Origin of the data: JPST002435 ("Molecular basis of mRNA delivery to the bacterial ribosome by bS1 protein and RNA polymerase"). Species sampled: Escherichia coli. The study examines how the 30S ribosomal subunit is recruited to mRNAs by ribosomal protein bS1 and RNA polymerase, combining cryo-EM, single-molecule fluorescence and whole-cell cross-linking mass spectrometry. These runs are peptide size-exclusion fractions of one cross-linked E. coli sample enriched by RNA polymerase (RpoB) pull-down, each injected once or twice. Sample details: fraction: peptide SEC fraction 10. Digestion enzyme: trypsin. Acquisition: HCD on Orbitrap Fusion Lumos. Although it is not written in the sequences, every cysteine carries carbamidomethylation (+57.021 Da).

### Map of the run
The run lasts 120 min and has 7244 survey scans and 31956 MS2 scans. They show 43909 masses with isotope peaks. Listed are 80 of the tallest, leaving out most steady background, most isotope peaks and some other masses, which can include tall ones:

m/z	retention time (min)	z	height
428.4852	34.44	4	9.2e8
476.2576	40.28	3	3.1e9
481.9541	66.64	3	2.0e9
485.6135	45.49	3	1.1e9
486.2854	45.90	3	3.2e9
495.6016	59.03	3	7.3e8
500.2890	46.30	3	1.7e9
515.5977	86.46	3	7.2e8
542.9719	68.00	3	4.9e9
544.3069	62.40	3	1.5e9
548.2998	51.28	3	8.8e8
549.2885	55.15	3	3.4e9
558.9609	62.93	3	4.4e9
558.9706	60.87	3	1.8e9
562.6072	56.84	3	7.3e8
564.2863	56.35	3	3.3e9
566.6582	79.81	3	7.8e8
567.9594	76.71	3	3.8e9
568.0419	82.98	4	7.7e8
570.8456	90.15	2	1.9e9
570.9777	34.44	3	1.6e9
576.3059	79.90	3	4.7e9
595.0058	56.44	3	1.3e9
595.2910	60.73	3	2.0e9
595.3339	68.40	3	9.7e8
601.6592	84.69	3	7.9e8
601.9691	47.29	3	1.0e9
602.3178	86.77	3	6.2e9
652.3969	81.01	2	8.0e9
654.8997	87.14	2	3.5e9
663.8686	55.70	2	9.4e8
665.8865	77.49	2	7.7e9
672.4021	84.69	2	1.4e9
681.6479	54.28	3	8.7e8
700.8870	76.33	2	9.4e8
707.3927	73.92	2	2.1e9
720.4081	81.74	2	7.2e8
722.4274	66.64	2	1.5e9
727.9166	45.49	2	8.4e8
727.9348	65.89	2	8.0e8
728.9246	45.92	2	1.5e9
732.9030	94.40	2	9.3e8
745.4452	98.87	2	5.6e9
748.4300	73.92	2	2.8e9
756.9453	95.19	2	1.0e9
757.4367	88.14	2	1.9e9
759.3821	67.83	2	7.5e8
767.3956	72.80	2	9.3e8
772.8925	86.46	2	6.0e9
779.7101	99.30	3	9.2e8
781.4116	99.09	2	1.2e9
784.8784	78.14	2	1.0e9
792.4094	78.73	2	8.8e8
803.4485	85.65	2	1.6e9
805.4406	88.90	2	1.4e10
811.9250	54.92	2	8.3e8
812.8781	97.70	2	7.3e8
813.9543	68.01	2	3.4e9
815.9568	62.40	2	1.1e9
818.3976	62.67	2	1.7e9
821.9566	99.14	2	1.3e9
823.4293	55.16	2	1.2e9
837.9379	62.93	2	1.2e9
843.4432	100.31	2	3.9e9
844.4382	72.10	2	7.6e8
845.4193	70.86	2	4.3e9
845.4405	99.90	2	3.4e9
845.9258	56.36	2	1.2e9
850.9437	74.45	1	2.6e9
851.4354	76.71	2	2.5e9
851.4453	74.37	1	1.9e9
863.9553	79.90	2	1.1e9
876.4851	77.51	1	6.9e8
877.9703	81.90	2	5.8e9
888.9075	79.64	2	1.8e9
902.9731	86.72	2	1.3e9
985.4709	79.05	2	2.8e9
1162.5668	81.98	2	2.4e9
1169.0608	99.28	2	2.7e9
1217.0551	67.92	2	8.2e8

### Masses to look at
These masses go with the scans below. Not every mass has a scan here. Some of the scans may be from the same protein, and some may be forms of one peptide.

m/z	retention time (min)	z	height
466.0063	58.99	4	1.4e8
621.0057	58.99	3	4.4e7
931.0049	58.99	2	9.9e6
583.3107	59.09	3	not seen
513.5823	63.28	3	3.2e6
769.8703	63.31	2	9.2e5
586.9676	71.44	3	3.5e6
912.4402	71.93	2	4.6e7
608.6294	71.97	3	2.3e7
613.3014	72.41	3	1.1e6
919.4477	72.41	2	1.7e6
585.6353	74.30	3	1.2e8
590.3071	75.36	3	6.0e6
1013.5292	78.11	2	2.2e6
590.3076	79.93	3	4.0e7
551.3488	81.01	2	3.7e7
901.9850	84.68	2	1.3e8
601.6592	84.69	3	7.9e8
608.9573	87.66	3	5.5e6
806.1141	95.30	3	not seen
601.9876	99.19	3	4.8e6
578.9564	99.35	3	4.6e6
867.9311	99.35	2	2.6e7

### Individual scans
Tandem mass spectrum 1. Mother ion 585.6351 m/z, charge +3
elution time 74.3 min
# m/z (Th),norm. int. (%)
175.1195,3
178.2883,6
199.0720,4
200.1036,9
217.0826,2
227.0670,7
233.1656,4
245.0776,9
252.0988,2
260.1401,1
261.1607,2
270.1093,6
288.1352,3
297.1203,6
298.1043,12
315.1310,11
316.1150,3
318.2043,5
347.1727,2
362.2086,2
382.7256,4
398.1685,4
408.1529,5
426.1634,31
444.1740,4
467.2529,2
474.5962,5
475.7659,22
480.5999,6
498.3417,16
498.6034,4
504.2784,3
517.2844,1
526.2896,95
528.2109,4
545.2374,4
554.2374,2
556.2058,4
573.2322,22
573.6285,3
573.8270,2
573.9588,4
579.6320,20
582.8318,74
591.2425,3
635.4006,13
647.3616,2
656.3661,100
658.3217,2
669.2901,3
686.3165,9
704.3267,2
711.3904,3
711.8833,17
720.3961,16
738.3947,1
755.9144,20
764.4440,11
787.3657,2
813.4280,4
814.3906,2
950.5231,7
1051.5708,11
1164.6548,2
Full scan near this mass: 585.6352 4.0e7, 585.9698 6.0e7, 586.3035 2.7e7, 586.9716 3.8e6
Ion assignments:
175.1195: y1+
498.3417: y4+
635.4006: y5+
318.2043: y5++
764.4440: y6+
382.7256: y6++
950.5231: y7+
475.7659: y7++
1051.5708: y8+
526.2896: y8++
1164.6548: y9+
582.8318: y9++
656.3661: y10++
720.3961: y11++
480.5999: y11+++
755.9144: y12++
504.2784: y12+++
813.4280: y13++
245.0776: b2+
316.1150: b3+
444.1740: b4+
591.2425: b5+
704.3267: b6+
467.2529: y7-NH3++
517.2844: y8-H2O++
573.8270: y9-H2O++
647.3616: y10-H2O++
711.3904: y11-H2O++
711.8833: y11-NH3++
227.0670: b2-H2O+
298.1043: b3-H2O+
426.1634: b4-H2O+
573.2322: b5-H2O+
686.3165: b6-H2O+
787.3657: b7-H2O+
669.2901: b11-NH3++
217.0826: a2+
579.6320: precursor-H2O+++
200.1036: int(AQ)
233.1656: int(FI-CO)
260.1401: int(TW-CO)
261.1607: int(FI)
288.1352: int(TW)
315.1310: int(DAQ)
347.1727: int(AQF)
362.2086: int(FIT)
554.2374: int(TWEH)
Potential peptides:
- EDAQFITWEHPLIR (prob. 99%)
Source protein: RNA polymerase-associated protein RapA (rapA, P60241)

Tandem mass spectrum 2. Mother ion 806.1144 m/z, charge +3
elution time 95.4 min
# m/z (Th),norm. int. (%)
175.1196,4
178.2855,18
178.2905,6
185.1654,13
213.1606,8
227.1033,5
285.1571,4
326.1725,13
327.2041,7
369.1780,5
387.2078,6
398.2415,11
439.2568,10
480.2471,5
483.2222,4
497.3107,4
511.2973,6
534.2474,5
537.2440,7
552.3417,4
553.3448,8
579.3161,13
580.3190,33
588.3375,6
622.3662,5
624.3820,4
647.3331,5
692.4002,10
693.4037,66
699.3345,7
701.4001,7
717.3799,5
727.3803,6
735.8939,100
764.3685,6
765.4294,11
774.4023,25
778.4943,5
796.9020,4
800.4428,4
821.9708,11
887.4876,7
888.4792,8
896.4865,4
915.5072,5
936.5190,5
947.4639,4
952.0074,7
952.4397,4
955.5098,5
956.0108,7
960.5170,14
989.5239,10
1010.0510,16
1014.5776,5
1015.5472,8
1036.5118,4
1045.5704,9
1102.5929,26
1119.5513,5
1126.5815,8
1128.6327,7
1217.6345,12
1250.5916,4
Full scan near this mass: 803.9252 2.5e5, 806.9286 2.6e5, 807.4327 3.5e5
Ion assignments:
588.3375: y5+
717.3799: y6+
774.4023: y7+
887.4876: y8+
1015.5472: y9+
1128.6327: y10+
896.4865: y16++
960.5170: y17++
1010.0510: y18++
1045.5704: y19++
1102.5929: y20++
213.1606: b2+
327.2041: b3+
398.2415: b4+
497.3107: b5+
701.4001: b13++
765.4294: b14++
821.9708: b15++
952.0074: y17-NH3++
692.4002: b13-H2O++
185.1654: a2+
800.4428: precursor-NH3+++
285.1571: int(VNA)
Potential peptides:
- LVNAVQQDVHAILQLGEAQIEK (prob. 99%)
Source protein: RNA polymerase-associated protein RapA (rapA, P60241)

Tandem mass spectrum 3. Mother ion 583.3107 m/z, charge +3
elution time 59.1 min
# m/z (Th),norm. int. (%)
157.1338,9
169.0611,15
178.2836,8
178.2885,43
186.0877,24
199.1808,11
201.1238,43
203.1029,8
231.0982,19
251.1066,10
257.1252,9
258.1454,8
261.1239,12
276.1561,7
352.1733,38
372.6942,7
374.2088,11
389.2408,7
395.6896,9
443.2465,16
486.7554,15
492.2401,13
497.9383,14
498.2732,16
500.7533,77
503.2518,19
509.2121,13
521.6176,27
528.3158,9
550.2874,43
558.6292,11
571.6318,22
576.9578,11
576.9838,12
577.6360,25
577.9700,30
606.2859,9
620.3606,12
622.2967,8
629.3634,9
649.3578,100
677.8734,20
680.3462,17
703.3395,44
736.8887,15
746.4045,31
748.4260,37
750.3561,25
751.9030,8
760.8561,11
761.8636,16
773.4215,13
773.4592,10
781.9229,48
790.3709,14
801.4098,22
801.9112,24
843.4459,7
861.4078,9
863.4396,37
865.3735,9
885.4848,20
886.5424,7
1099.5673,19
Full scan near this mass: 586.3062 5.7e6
Ion assignments:
276.1561: y2+
389.2408: y3+
649.3578: y5+
748.4260: y6+
885.4848: y7+
443.2465: y7++
620.3606: y10++
677.8734: y11++
746.4045: y12++
497.9383: y12+++
781.9229: y13++
521.6176: y13+++
186.0877: b2+
257.1252: b3+
509.2121: b5+
622.2967: b6+
750.3561: b7+
863.4396: b8+
500.7533: b9++
1099.5673: b10+
550.2874: b10++
680.3462: b12++
736.8887: b13++
801.4098: b14++
258.1454: y2-H2O+
169.0611: b2-NH3+
492.2401: b9-NH3++
577.6360: precursor-NH3+++
261.1239: int(PY)
374.2088: int(PYL)
503.2518: int(PYLE)
498.2732: y12+++ iso1
577.9700: precursor-NH3+++ iso1
801.9112: b14++ iso1
Potential peptides:
- GQAHDIQIHVPYLEK (prob. 99%)
Source protein: RNA polymerase-associated protein RapA (rapA, P60241)

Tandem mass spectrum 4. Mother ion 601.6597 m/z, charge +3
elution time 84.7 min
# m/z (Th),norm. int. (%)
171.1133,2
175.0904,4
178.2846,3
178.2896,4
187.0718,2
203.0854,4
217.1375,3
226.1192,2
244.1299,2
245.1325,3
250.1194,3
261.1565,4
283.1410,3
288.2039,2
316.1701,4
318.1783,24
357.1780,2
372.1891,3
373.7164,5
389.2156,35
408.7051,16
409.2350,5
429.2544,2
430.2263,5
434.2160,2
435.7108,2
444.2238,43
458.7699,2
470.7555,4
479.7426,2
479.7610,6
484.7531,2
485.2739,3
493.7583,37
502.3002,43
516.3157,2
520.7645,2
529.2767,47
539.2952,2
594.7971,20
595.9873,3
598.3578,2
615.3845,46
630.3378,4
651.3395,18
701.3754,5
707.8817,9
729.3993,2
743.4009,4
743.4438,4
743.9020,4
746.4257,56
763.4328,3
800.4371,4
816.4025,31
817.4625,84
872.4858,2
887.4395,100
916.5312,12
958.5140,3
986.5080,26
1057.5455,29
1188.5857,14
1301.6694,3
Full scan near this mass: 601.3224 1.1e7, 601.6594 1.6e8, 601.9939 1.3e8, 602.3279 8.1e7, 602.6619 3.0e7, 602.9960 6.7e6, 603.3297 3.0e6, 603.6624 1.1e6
Ion assignments:
261.1565: y2+
318.1783: y3+
389.2156: y4+
502.3002: y5+
615.3845: y6+
746.4257: y7+
373.7164: y7++
817.4625: y8+
409.2350: y8++
916.5312: y9+
458.7699: y9++
763.4328: y15++
434.2160: b3+
630.3378: b5+
701.3754: b6+
816.4025: b7+
408.7051: b7++
887.4395: b8+
444.2238: b8++
986.5080: b9+
493.7583: b9++
1057.5455: b10+
529.2767: b10++
1188.5857: b11+
594.7971: b11++
1301.6694: b12+
651.3395: b12++
707.8817: b13++
743.4009: b14++
244.1299: y2-NH3+
372.1891: y4-NH3+
485.2739: y5-NH3+
598.3578: y6-NH3+
729.3993: y7-NH3+
800.4371: y8-NH3+
435.7108: b8-NH3++
484.7531: b9-H2O++
520.7645: b10-NH3++
250.1194: a2+
958.5140: a9+
595.9873: precursor-NH3+++
171.1133: int(VA)
175.0904: int(AM-CO)
187.0718: int(AD)
203.0854: int(AM)
217.1375: int(ML-CO)
245.1325: int(ML)
316.1701: int(AML)
357.1780: int(VADA)
429.2544: int(AMLL)
743.9020: b14++ iso1
Potential peptides:
- NYRPVADAVAMLLAGNK (prob. 99%)
Source protein: RNA polymerase-associated protein RapA (rapA, P60241)

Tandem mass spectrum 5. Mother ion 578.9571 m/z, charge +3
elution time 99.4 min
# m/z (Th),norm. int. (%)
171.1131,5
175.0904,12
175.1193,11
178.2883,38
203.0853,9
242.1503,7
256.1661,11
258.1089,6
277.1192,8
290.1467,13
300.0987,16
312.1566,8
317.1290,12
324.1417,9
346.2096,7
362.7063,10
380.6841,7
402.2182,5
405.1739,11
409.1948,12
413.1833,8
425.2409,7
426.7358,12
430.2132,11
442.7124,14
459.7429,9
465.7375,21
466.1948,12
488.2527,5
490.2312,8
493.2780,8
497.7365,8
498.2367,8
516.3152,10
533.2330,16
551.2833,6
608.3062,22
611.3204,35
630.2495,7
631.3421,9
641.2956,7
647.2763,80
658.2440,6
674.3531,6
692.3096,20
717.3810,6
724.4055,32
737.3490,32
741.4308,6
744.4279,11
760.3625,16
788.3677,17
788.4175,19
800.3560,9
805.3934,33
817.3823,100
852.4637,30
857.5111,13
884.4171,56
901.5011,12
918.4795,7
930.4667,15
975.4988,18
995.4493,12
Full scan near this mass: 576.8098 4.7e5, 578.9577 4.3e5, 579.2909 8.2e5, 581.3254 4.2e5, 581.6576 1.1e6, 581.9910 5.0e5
Ion assignments:
175.1193: y1+
290.1467: y2+
405.1739: y3+
533.2330: y4+
647.2763: y5+
324.1417: y5++
760.3625: y6+
380.6841: y6++
817.3823: y7+
409.1948: y7++
930.4667: y8+
465.7375: y8++
203.0853: b2+
317.1290: b3+
430.2132: b4+
692.3096: b6+
805.3934: b7+
918.4795: b8+
975.4988: b9+
630.2495: y5-NH3+
800.3560: y7-NH3+
300.0987: b3-NH3+
413.1833: b4-NH3+
788.3677: b7-NH3+
175.0904: a2+
402.2182: a4+
171.1131: int(IG)
490.2312: int(NLFD)
Potential peptides:
- AMNLFDIIGINQDDR (prob. 99%)
Source protein: RNA polymerase-associated protein RapA (rapA, P60241)

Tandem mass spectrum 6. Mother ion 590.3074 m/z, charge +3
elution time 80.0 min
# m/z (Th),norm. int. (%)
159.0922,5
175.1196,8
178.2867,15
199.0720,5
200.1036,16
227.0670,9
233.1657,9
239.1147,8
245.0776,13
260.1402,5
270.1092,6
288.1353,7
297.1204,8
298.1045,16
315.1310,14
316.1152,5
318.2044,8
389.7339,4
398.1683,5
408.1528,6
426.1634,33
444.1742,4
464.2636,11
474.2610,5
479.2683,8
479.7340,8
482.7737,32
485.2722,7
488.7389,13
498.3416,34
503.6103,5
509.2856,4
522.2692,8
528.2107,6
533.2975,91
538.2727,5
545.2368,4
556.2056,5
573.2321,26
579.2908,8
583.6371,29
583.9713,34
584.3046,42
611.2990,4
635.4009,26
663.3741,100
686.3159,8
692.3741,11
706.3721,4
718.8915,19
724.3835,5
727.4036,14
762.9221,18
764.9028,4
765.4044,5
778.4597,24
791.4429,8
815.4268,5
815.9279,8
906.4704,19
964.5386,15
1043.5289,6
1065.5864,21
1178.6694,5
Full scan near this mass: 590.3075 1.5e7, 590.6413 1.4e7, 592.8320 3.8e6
Compared with scan 1, this peptide measures about 14.02 Da heavier. The peaks in common include that scan's b2+, b3+, b4+, y1+, y4+, y5+ and y5++. Shifted by that mass, divided by the ion's charge: scan 1's y6+ to 778.4597, y6++ to 389.7339, y7+ to 964.5386, y7++ to 482.7737, y8+ to 1065.5864.
Ion assignments:
175.1196: y1+
498.3416: y4+
635.4009: y5+
318.2044: y5++
778.4597: y6+
389.7339: y6++
964.5386: y7+
482.7737: y7++
1065.5864: y8+
533.2975: y8++
1178.6694: y9+
663.3741: y10++
727.4036: y11++
485.2722: y11+++
762.9221: y12++
245.0776: b2+
316.1152: b3+
444.1742: b4+
474.2610: y7-NH3++
718.8915: y11-NH3++
227.0670: b2-H2O+
298.1045: b3-H2O+
426.1634: b4-H2O+
573.2321: b5-H2O+
686.3159: b6-H2O+
584.3046: precursor-H2O+++
200.1036: int(AQ)
260.1402: int(TW-CO)
288.1353: int(TW)
315.1310: int(DAQ)
159.0922: immonium W
Potential peptides:
- EDAQFITWE[+14.0157]HPLIR (prob. 90%)
Source protein: RNA polymerase-associated protein RapA (rapA, P60241)

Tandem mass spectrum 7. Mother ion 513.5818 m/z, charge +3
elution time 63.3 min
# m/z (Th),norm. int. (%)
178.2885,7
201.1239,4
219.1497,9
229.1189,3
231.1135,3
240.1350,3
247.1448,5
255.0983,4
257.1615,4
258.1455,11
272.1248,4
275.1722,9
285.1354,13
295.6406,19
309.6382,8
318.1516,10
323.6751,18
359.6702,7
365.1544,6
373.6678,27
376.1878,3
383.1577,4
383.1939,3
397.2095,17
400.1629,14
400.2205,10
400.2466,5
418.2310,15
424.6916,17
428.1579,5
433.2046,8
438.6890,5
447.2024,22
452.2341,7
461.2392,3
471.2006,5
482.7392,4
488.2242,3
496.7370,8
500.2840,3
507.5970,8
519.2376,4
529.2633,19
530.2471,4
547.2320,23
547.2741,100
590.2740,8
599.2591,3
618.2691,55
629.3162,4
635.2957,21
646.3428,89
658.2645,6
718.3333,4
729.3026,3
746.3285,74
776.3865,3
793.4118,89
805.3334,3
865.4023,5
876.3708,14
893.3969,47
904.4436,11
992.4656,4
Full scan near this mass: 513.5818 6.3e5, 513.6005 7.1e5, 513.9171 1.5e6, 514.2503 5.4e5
Ion assignments:
275.1722: y2+
418.2310: y3+
547.2741: y4+
646.3428: y5+
323.6751: y5++
793.4118: y6+
397.2095: y6++
461.2392: y7++
285.1354: b2+
400.1629: b3+
547.2320: b4+
618.2691: b5+
309.6382: b5++
746.3285: b6+
373.6678: b6++
893.3969: b7+
447.2024: b7++
992.4656: b8+
496.7370: b8++
257.1615: y2-H2O+
258.1455: y2-NH3+
400.2205: y3-H2O+
529.2633: y4-H2O+
530.2471: y4-NH3+
629.3162: y5-NH3+
776.3865: y6-NH3+
904.4436: y7-NH3+
452.2341: y7-H2O++
729.3026: b6-NH3+
365.1544: b6-NH3++
876.3708: b7-NH3+
438.6890: b7-NH3++
488.2242: b8-NH3++
519.2376: a4+
590.2740: a5+
718.3333: a6+
865.4023: a7+
201.1239: int(VE-CO)
219.1497: int(FV-CO)
229.1189: int(VE)
247.1448: int(FV)
272.1248: int(E[+14.0157]Q)
376.1878: int(FVE)
471.2006: int(HDFA)
Potential peptides:
- FHDFAQFVEE[+14.0157]QK (prob. 90%)
Source protein: RNA polymerase-associated protein RapA (rapA, P60241)

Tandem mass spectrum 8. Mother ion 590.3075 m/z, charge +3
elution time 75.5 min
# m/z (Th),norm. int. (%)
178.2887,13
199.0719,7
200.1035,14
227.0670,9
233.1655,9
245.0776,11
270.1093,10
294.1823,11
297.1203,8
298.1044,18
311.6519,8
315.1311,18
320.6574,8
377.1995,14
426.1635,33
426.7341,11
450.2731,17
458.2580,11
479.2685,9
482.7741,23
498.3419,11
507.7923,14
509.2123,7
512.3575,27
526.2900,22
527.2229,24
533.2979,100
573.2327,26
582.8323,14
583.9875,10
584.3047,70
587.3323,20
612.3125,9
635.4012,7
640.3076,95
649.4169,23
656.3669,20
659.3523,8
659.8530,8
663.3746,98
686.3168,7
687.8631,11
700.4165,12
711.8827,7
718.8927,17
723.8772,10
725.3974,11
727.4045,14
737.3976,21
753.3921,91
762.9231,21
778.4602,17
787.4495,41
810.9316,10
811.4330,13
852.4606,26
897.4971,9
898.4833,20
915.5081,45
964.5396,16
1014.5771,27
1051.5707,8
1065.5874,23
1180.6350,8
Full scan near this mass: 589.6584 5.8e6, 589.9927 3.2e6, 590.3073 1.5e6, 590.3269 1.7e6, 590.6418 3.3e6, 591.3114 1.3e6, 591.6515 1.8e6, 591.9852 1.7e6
The same precursor as scan 6, but 5 min earlier. Recurring here: scan 6's y6+, y7+, y7++, y8+, y8++, y10++, y11++ and y12++.
Ion assignments:
498.3419: y4+
635.4012: y5+
778.4602: y6+
964.5396: y7+
482.7741: y7++
1065.5874: y8+
533.2979: y8++
663.3746: y10++
727.4045: y11++
762.9231: y12++
245.0776: b2+
718.8927: y11-NH3++
811.4330: y13-H2O++
227.0670: b2-H2O+
298.1044: b3-H2O+
426.1635: b4-H2O+
573.2327: b5-H2O+
686.3168: b6-H2O+
584.3047: precursor-H2O+++
315.1311: int(DAQ)
Potential peptides:
- EDAQFITWE[+14.0157]HPLIR (prob. 70%)
- EDAQFITWEHPLIR[+14.0157] (prob. 15%)
Source protein: RNA polymerase-associated protein RapA (rapA, P60241)

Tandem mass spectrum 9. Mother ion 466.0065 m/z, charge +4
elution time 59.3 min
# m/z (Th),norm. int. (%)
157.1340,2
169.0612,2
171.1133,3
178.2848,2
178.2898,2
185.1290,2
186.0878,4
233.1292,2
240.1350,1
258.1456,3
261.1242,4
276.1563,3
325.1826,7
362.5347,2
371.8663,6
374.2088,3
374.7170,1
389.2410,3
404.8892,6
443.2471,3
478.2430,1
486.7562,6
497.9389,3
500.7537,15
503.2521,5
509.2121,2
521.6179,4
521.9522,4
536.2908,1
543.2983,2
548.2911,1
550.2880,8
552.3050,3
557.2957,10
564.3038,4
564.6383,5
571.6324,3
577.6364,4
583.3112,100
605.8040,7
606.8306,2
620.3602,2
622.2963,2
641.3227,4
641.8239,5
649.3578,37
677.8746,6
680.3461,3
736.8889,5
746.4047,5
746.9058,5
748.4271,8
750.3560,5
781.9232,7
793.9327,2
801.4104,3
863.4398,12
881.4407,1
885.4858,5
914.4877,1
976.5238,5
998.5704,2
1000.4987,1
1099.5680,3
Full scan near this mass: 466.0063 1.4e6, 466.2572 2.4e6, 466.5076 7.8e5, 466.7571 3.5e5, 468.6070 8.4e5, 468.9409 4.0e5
Against scan 3, the neutral mass is about 113.09 Da heavier. The peaks in common include scan 3's y7+, y7++, y10++, y11++, y12++, y12+++, y13++ and y13+++. Moved by the same mass, divided by the ion's charge: scan 3's b5+ to 622.2963 (b6+ here), b7+ to 863.4398 (b8+ here), b8+ to 976.5238 (b9+ here), b9++ to 557.2957 (b10++ here), b10++ to 606.8306 (b11++ here).
Ion assignments:
276.1563: y2+
389.2410: y3+
552.3050: y4+
649.3578: y5+
325.1826: y5++
748.4271: y6+
374.7170: y6++
885.4858: y7+
443.2471: y7++
998.5704: y8+
620.3602: y10++
677.8746: y11++
746.4047: y12++
497.9389: y12+++
781.9232: y13++
521.6179: y13+++
564.3038: y14+++
583.3112: y15+++
171.1133: b2+
622.2963: b6+
863.4398: b8+
976.5238: b9+
557.2957: b10++
371.8663: b10+++
606.8306: b11++
404.8892: b11+++
736.8889: b13++
258.1456: y2-H2O+
548.2911: b10-H2O++
186.0878: int(GQ)
233.1292: int(PY-CO)
261.1242: int(PY)
374.2088: int(PYL)
503.2521: int(PYLE)
521.9522: y13+++ iso1
564.6383: y14+++ iso1
746.9058: y12++ iso1
Potential peptides:
- IGQAHDIQIHVPYLEK (prob. 99%)
Source protein: RNA polymerase-associated protein RapA (rapA, P60241)

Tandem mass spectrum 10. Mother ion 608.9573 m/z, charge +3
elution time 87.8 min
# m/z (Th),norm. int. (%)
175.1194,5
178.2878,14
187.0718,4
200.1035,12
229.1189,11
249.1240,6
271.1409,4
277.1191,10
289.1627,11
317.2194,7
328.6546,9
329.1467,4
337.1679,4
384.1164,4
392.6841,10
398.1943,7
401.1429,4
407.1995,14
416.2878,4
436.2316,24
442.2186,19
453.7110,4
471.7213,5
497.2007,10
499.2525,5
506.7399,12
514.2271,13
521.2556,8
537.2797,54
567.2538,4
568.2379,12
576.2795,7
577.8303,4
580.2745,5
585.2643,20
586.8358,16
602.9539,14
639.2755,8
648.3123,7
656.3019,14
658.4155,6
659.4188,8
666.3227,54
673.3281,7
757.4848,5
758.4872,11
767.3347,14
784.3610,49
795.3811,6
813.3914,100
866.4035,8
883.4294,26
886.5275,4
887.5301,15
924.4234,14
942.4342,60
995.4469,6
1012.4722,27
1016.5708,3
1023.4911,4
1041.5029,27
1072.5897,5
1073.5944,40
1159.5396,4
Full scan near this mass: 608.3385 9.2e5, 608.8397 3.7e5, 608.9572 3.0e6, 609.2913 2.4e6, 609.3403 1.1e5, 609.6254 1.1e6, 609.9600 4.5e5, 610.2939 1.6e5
Ion assignments:
175.1194: y1+
289.1627: y2+
436.2316: y3+
537.2797: y4+
666.3227: y5+
813.3914: y6+
407.1995: y6++
942.4342: y7+
471.7213: y7++
1041.5029: y8+
521.2556: y8++
401.1429: b4+
514.2271: b5+
585.2643: b6+
656.3019: b7+
784.3610: b8+
883.4294: b9+
1012.4722: b10+
1159.5396: b11+
648.3123: y5-H2O+
795.3811: y6-H2O+
398.1943: y6-H2O++
924.4234: y7-H2O+
1023.4911: y8-H2O+
576.2795: y9-H2O++
384.1164: b4-NH3+
497.2007: b5-NH3+
567.2538: b6-H2O+
568.2379: b6-NH3+
639.2755: b7-NH3+
767.3347: b8-NH3+
866.4035: b9-NH3+
995.4469: b10-NH3+
602.9539: precursor-H2O+++
200.1035: int(AQ)
229.1189: int(VE)
249.1240: int(TF)
271.1409: int(AAQ)
277.1191: int(EF)
Potential peptides:
- N[+0.9840]GNNLAAQVEFETFNR (prob. 60%)
- NGN[+0.9840]NLAAQVEFETFNR (prob. 25%)
- NGNN[+0.9840]LAAQVEFETFNR (prob. 10%)
Source protein: RNA polymerase-associated protein RapA (rapA, P60241)

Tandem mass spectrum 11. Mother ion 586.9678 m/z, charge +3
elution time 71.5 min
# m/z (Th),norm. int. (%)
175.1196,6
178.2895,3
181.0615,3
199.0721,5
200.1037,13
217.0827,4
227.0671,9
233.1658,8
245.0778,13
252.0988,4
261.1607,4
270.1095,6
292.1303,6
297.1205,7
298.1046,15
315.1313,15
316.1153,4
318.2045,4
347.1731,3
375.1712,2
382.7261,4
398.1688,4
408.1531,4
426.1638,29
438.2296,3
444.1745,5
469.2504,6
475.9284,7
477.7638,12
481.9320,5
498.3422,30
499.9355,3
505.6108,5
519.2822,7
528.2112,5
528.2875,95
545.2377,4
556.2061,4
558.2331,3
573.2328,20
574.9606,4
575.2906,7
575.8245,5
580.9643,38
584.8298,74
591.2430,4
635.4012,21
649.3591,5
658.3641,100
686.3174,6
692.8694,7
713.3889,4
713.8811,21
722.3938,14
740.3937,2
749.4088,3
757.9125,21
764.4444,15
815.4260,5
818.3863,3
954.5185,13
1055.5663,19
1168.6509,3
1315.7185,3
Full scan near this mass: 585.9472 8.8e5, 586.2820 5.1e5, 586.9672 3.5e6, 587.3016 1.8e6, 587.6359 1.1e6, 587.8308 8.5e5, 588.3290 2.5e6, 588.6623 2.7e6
Relative to scan 1, this peptide measures about 4.00 Da heavier. Recurring here: scan 1's b4+, b5+, y1+, y4+, y5+, y5++, y6+ and y6++. Moved by the same mass, divided by the ion's charge: scan 1's y7+ to 954.5185, y7++ to 477.7638, y8+ to 1055.5663, y8++ to 528.2875, y9+ to 1168.6509.
Ion assignments:
175.1196: y1+
498.3422: y4+
635.4012: y5+
318.2045: y5++
764.4444: y6+
382.7261: y6++
954.5185: y7+
477.7638: y7++
1055.5663: y8+
528.2875: y8++
1168.6509: y9+
584.8298: y9++
1315.7185: y10+
658.3641: y10++
722.3938: y11++
481.9320: y11+++
757.9125: y12++
505.6108: y12+++
815.4260: y13++
245.0778: b2+
316.1153: b3+
444.1745: b4+
591.2430: b5+
469.2504: y7-NH3++
519.2822: y8-H2O++
575.8245: y9-H2O++
649.3591: y10-H2O++
713.3889: y11-H2O++
713.8811: y11-NH3++
227.0671: b2-H2O+
298.1046: b3-H2O+
426.1638: b4-H2O+
573.2328: b5-H2O+
686.3174: b6-H2O+
217.0827: a2+
580.9643: precursor-H2O+++
200.1037: int(AQ)
233.1658: int(FI-CO)
261.1607: int(FI)
292.1303: int(TW[+3.9949])
315.1313: int(DAQ)
347.1731: int(AQF)
558.2331: int(TW[+3.9949]EH)
Potential peptides:
- EDAQFITW[+3.9949]EHPLIR (prob. 90%)
Source protein: RNA polymerase-associated protein RapA (rapA, P60241)

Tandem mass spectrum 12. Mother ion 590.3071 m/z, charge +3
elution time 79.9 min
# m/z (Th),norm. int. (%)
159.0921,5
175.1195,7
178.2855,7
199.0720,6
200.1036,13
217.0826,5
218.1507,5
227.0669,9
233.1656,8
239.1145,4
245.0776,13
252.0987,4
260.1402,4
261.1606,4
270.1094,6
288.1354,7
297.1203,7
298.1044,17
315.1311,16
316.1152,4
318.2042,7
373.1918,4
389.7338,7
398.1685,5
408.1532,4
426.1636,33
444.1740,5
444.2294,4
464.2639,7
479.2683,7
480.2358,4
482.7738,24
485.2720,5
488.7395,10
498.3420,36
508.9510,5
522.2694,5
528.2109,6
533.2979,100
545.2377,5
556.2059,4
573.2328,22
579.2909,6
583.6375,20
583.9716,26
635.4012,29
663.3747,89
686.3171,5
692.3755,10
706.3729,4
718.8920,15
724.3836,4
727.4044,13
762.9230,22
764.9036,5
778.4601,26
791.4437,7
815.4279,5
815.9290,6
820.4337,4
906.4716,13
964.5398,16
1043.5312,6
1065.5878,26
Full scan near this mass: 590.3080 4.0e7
Same precursor as scan 6 and at about the same time. The peaks in common include scan 6's y7+, y7++, y8+, y8++, y10++, y11++, y11+++ and y12++.
Ion assignments:
175.1195: y1+
498.3420: y4+
635.4012: y5+
318.2042: y5++
778.4601: y6+
389.7338: y6++
964.5398: y7+
482.7738: y7++
1065.5878: y8+
533.2979: y8++
663.3747: y10++
727.4044: y11++
485.2720: y11+++
762.9230: y12++
508.9510: y12+++
820.4337: y13++
245.0776: b2+
316.1152: b3+
444.1740: b4+
718.8920: y11-NH3++
227.0669: b2-H2O+
298.1044: b3-H2O+
426.1636: b4-H2O+
573.2328: b5-H2O+
686.3171: b6-H2O+
217.0826: a2+
200.1036: int(AQ)
233.1656: int(FI-CO)
260.1402: int(TW-CO)
261.1606: int(FI)
288.1354: int(TW)
315.1311: int(DAQ)
159.0921: immonium W
Potential peptides:
- EDAQFITWE[+14.0157]HPLIR (prob. 90%)
Source protein: RNA polymerase-associated protein RapA (rapA, P60241)

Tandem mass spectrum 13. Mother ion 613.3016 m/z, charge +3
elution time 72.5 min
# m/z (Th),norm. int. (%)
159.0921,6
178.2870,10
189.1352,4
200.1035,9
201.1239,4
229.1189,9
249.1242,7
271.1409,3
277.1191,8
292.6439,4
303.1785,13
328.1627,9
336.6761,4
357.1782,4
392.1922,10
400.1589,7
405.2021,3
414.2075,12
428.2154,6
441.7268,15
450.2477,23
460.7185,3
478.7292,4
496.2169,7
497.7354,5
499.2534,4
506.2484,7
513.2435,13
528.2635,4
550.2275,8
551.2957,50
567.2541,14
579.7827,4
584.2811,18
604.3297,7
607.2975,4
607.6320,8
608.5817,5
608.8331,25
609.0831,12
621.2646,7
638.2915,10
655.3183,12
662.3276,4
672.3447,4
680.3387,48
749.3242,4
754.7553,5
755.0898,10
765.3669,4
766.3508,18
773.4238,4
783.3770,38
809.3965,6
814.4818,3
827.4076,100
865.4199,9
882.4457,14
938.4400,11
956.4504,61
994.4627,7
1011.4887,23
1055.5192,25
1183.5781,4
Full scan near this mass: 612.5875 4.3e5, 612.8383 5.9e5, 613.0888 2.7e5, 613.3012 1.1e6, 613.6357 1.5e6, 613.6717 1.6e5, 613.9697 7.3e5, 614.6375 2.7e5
Ion assignments:
189.1352: y1+
303.1785: y2+
450.2477: y3+
551.2957: y4+
680.3387: y5+
827.4076: y6+
414.2075: y6++
956.4504: y7+
478.7292: y7++
1055.5192: y8+
528.2635: y8++
1183.5781: y9+
400.1589: b4+
513.2435: b5+
584.2811: b6+
655.3183: b7+
783.3770: b8+
882.4457: b9+
1011.4887: b10+
662.3276: y5-H2O+
809.3965: y6-H2O+
405.2021: y6-H2O++
938.4400: y7-H2O+
496.2169: b5-NH3+
567.2541: b6-NH3+
638.2915: b7-NH3+
765.3669: b8-H2O+
766.3508: b8-NH3+
865.4199: b9-NH3+
994.4627: b10-NH3+
607.2975: precursor-H2O+++
607.6320: precursor-NH3+++
200.1035: int(AQ)
201.1239: int(VE-CO)
229.1189: int(VE)
249.1242: int(TF)
271.1409: int(AAQ)
277.1191: int(EF)
357.1782: int(QVE)
428.2154: int(AQVE)
Potential peptides:
- NGNNLAAQVEFETFNR[+14.0157] (prob. 90%)
Source protein: RNA polymerase-associated protein RapA (rapA, P60241)

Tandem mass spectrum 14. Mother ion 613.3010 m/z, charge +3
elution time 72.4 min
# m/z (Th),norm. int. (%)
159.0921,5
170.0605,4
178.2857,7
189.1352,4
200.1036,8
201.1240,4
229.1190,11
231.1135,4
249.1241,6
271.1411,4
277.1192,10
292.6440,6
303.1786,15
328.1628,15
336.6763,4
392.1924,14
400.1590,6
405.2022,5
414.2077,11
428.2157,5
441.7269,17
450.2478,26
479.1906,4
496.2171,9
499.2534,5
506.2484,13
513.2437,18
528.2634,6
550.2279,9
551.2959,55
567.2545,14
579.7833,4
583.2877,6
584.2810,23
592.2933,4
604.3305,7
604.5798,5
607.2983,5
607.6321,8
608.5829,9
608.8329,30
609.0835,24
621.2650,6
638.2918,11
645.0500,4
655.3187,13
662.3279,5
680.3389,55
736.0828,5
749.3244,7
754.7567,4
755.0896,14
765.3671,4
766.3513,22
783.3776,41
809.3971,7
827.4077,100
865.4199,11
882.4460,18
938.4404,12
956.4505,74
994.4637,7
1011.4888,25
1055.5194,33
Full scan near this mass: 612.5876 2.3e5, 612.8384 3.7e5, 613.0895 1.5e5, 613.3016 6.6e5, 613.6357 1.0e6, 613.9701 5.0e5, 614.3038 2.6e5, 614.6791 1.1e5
The same precursor as scan 13 and at about the same time. Recurring here: scan 13's y3+, y4+, y5+, y6+, y6++, y7+, y8+ and y8++.
Ion assignments:
189.1352: y1+
303.1786: y2+
450.2478: y3+
551.2959: y4+
680.3389: y5+
827.4077: y6+
414.2077: y6++
956.4505: y7+
1055.5194: y8+
528.2634: y8++
592.2933: y9++
400.1590: b4+
513.2437: b5+
584.2810: b6+
655.3187: b7+
783.3776: b8+
882.4460: b9+
1011.4888: b10+
662.3279: y5-H2O+
809.3971: y6-H2O+
405.2022: y6-H2O++
938.4404: y7-H2O+
583.2877: y9-H2O++
496.2171: b5-NH3+
567.2545: b6-NH3+
638.2918: b7-NH3+
765.3671: b8-H2O+
766.3513: b8-NH3+
865.4199: b9-NH3+
994.4637: b10-NH3+
607.2983: precursor-H2O+++
607.6321: precursor-NH3+++
200.1036: int(AQ)
201.1240: int(VE-CO)
229.1190: int(VE)
231.1135: int(TF-H2O)
249.1241: int(TF)
271.1411: int(AAQ)
277.1192: int(EF)
428.2157: int(AQVE)
Potential peptides:
- NGNNLAAQVEFETFNR[+14.0157] (prob. 90%)
Source protein: RNA polymerase-associated protein RapA (rapA, P60241)

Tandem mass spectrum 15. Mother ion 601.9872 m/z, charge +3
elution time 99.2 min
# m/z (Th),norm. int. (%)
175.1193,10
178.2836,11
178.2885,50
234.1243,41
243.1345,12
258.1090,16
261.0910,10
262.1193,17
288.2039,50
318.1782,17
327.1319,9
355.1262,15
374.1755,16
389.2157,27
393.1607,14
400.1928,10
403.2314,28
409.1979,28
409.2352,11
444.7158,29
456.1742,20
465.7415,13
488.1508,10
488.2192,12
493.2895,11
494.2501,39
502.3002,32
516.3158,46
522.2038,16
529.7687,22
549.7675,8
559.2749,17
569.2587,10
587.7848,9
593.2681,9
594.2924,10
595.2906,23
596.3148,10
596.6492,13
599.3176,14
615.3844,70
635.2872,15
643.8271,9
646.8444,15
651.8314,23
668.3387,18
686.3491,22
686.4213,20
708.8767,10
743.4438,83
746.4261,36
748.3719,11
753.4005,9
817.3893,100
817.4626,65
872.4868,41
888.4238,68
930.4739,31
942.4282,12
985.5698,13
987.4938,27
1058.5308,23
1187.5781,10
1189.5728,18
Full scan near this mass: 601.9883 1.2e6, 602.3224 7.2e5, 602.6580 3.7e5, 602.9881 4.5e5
Compared with scan 4, this peptide measures about 0.98 Da heavier. The peaks in common include that scan's y3+, y4+, y5+, y6+, y7+, y8+ and y8++. Shifted by that mass, divided by the ion's charge: scan 4's b7+ to 817.3893, b7++ to 409.1979, b8+ to 888.4238, b8++ to 444.7158, b9+ to 987.4938.
Ion assignments:
318.1782: y3+
389.2157: y4+
502.3002: y5+
615.3844: y6+
746.4261: y7+
817.4626: y8+
409.2352: y8++
817.3893: b7+
409.1979: b7++
888.4238: b8+
444.7158: b8++
987.4938: b9+
494.2501: b9++
1058.5308: b10+
529.7687: b10++
1189.5728: b11+
595.2906: b11++
651.8314: b12++
261.0910: b2-H2O+
400.1928: b7-H2O++
596.3148: precursor-NH3+++
258.1090: int(ADA)
596.6492: precursor-NH3+++ iso1
Potential peptides:
- N[+0.9840]YRPVADAVAMLLAGNK (prob. 90%)
Source protein: RNA polymerase-associated protein RapA (rapA, P60241)

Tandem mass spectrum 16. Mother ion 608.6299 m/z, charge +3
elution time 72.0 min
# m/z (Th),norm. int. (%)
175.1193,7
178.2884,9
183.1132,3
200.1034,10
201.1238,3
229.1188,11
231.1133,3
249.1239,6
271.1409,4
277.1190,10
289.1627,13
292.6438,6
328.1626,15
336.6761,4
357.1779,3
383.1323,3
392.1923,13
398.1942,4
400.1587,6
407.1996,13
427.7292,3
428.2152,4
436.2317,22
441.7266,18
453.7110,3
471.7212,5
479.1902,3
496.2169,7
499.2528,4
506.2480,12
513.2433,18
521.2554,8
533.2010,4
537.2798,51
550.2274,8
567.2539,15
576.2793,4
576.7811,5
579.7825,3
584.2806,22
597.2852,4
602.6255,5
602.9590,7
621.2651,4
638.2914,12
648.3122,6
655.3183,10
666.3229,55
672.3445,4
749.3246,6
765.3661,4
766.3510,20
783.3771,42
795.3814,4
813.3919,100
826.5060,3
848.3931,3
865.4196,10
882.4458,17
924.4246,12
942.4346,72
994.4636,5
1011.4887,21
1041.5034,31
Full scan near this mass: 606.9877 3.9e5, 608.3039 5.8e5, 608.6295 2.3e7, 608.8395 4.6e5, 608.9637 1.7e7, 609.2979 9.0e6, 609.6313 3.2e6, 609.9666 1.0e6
Relative to scan 14, this peptide measures about 14.01 Da lighter. Shared peaks include that scan's b4+, b5+, b6+, b7+, b8+, b9+ and b10+. Moved by the same mass: that scan's y1+ to 175.1193, y2+ to 289.1627, y3+ to 436.2317, y4+ to 537.2798, y5+ to 666.3229.
Ion assignments:
175.1193: y1+
289.1627: y2+
436.2317: y3+
537.2798: y4+
666.3229: y5+
813.3919: y6+
407.1996: y6++
942.4346: y7+
471.7212: y7++
1041.5034: y8+
521.2554: y8++
400.1587: b4+
513.2433: b5+
584.2806: b6+
655.3183: b7+
783.3771: b8+
882.4458: b9+
1011.4887: b10+
648.3122: y5-H2O+
795.3814: y6-H2O+
398.1942: y6-H2O++
924.4246: y7-H2O+
576.2793: y9-H2O++
383.1323: b4-NH3+
496.2169: b5-NH3+
567.2539: b6-NH3+
638.2914: b7-NH3+
765.3661: b8-H2O+
766.3510: b8-NH3+
865.4196: b9-NH3+
994.4636: b10-NH3+
602.6255: precursor-H2O+++
602.9590: precursor-NH3+++
200.1034: int(AQ)
201.1238: int(VE-CO)
229.1188: int(VE)
231.1133: int(TF-H2O)
249.1239: int(TF)
271.1409: int(AAQ)
277.1190: int(EF)
357.1779: int(QVE)
428.2152: int(AQVE)
576.7811: y9-H2O++ iso1
Potential peptides:
- NGNNLAAQVEFETFNR (prob. 99%)
Source protein: RNA polymerase-associated protein RapA (rapA, P60241)

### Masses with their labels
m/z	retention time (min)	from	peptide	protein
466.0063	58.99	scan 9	IGQAHDIQIHVPYLEK	rapA
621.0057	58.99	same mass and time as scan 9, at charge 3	IGQAHDIQIHVPYLEK	rapA
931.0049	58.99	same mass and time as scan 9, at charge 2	IGQAHDIQIHVPYLEK	rapA
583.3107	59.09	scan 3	GQAHDIQIHVPYLEK	rapA
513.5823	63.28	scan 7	FHDFAQFVEE[+14.0157]QK	rapA
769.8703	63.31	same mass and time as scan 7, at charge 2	FHDFAQFVEE[+14.0157]QK	rapA
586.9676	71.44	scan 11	EDAQFITW[+3.9949]EHPLIR	rapA
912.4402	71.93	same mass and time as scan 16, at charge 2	NGNNLAAQVEFETFNR	rapA
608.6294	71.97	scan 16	NGNNLAAQVEFETFNR	rapA
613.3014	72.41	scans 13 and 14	NGNNLAAQVEFETFNR[+14.0157]	rapA
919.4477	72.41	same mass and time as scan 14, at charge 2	NGNNLAAQVEFETFNR[+14.0157]	rapA
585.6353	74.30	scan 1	EDAQFITWEHPLIR	rapA
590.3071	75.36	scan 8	EDAQFITWE[+14.0157]HPLIR (site uncertain)	rapA
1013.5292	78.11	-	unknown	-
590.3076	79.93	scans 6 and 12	EDAQFITWE[+14.0157]HPLIR	rapA
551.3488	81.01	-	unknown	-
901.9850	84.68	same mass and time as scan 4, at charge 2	NYRPVADAVAMLLAGNK	rapA
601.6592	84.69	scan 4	NYRPVADAVAMLLAGNK	rapA
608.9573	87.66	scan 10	N[+0.9840]GNNLAAQVEFETFNR (site uncertain)	rapA
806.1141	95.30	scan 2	LVNAVQQDVHAILQLGEAQIEK	rapA
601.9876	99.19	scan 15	N[+0.9840]YRPVADAVAMLLAGNK	rapA
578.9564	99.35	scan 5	AMNLFDIIGINQDDR	rapA
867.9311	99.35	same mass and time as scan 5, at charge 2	AMNLFDIIGINQDDR	rapA

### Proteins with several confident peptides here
- Scans 1, 2, 3, 4, 5, 6, 7, 8, 9, 10, 11, 12, 13, 14, 15 and 16: 8 peptides of RNA polymerase-associated protein RapA (rapA, P60241). These scans cover residues 336-364, 600-615, 719-733, 772-785, 848-863 and 876-897 of its 968 residues.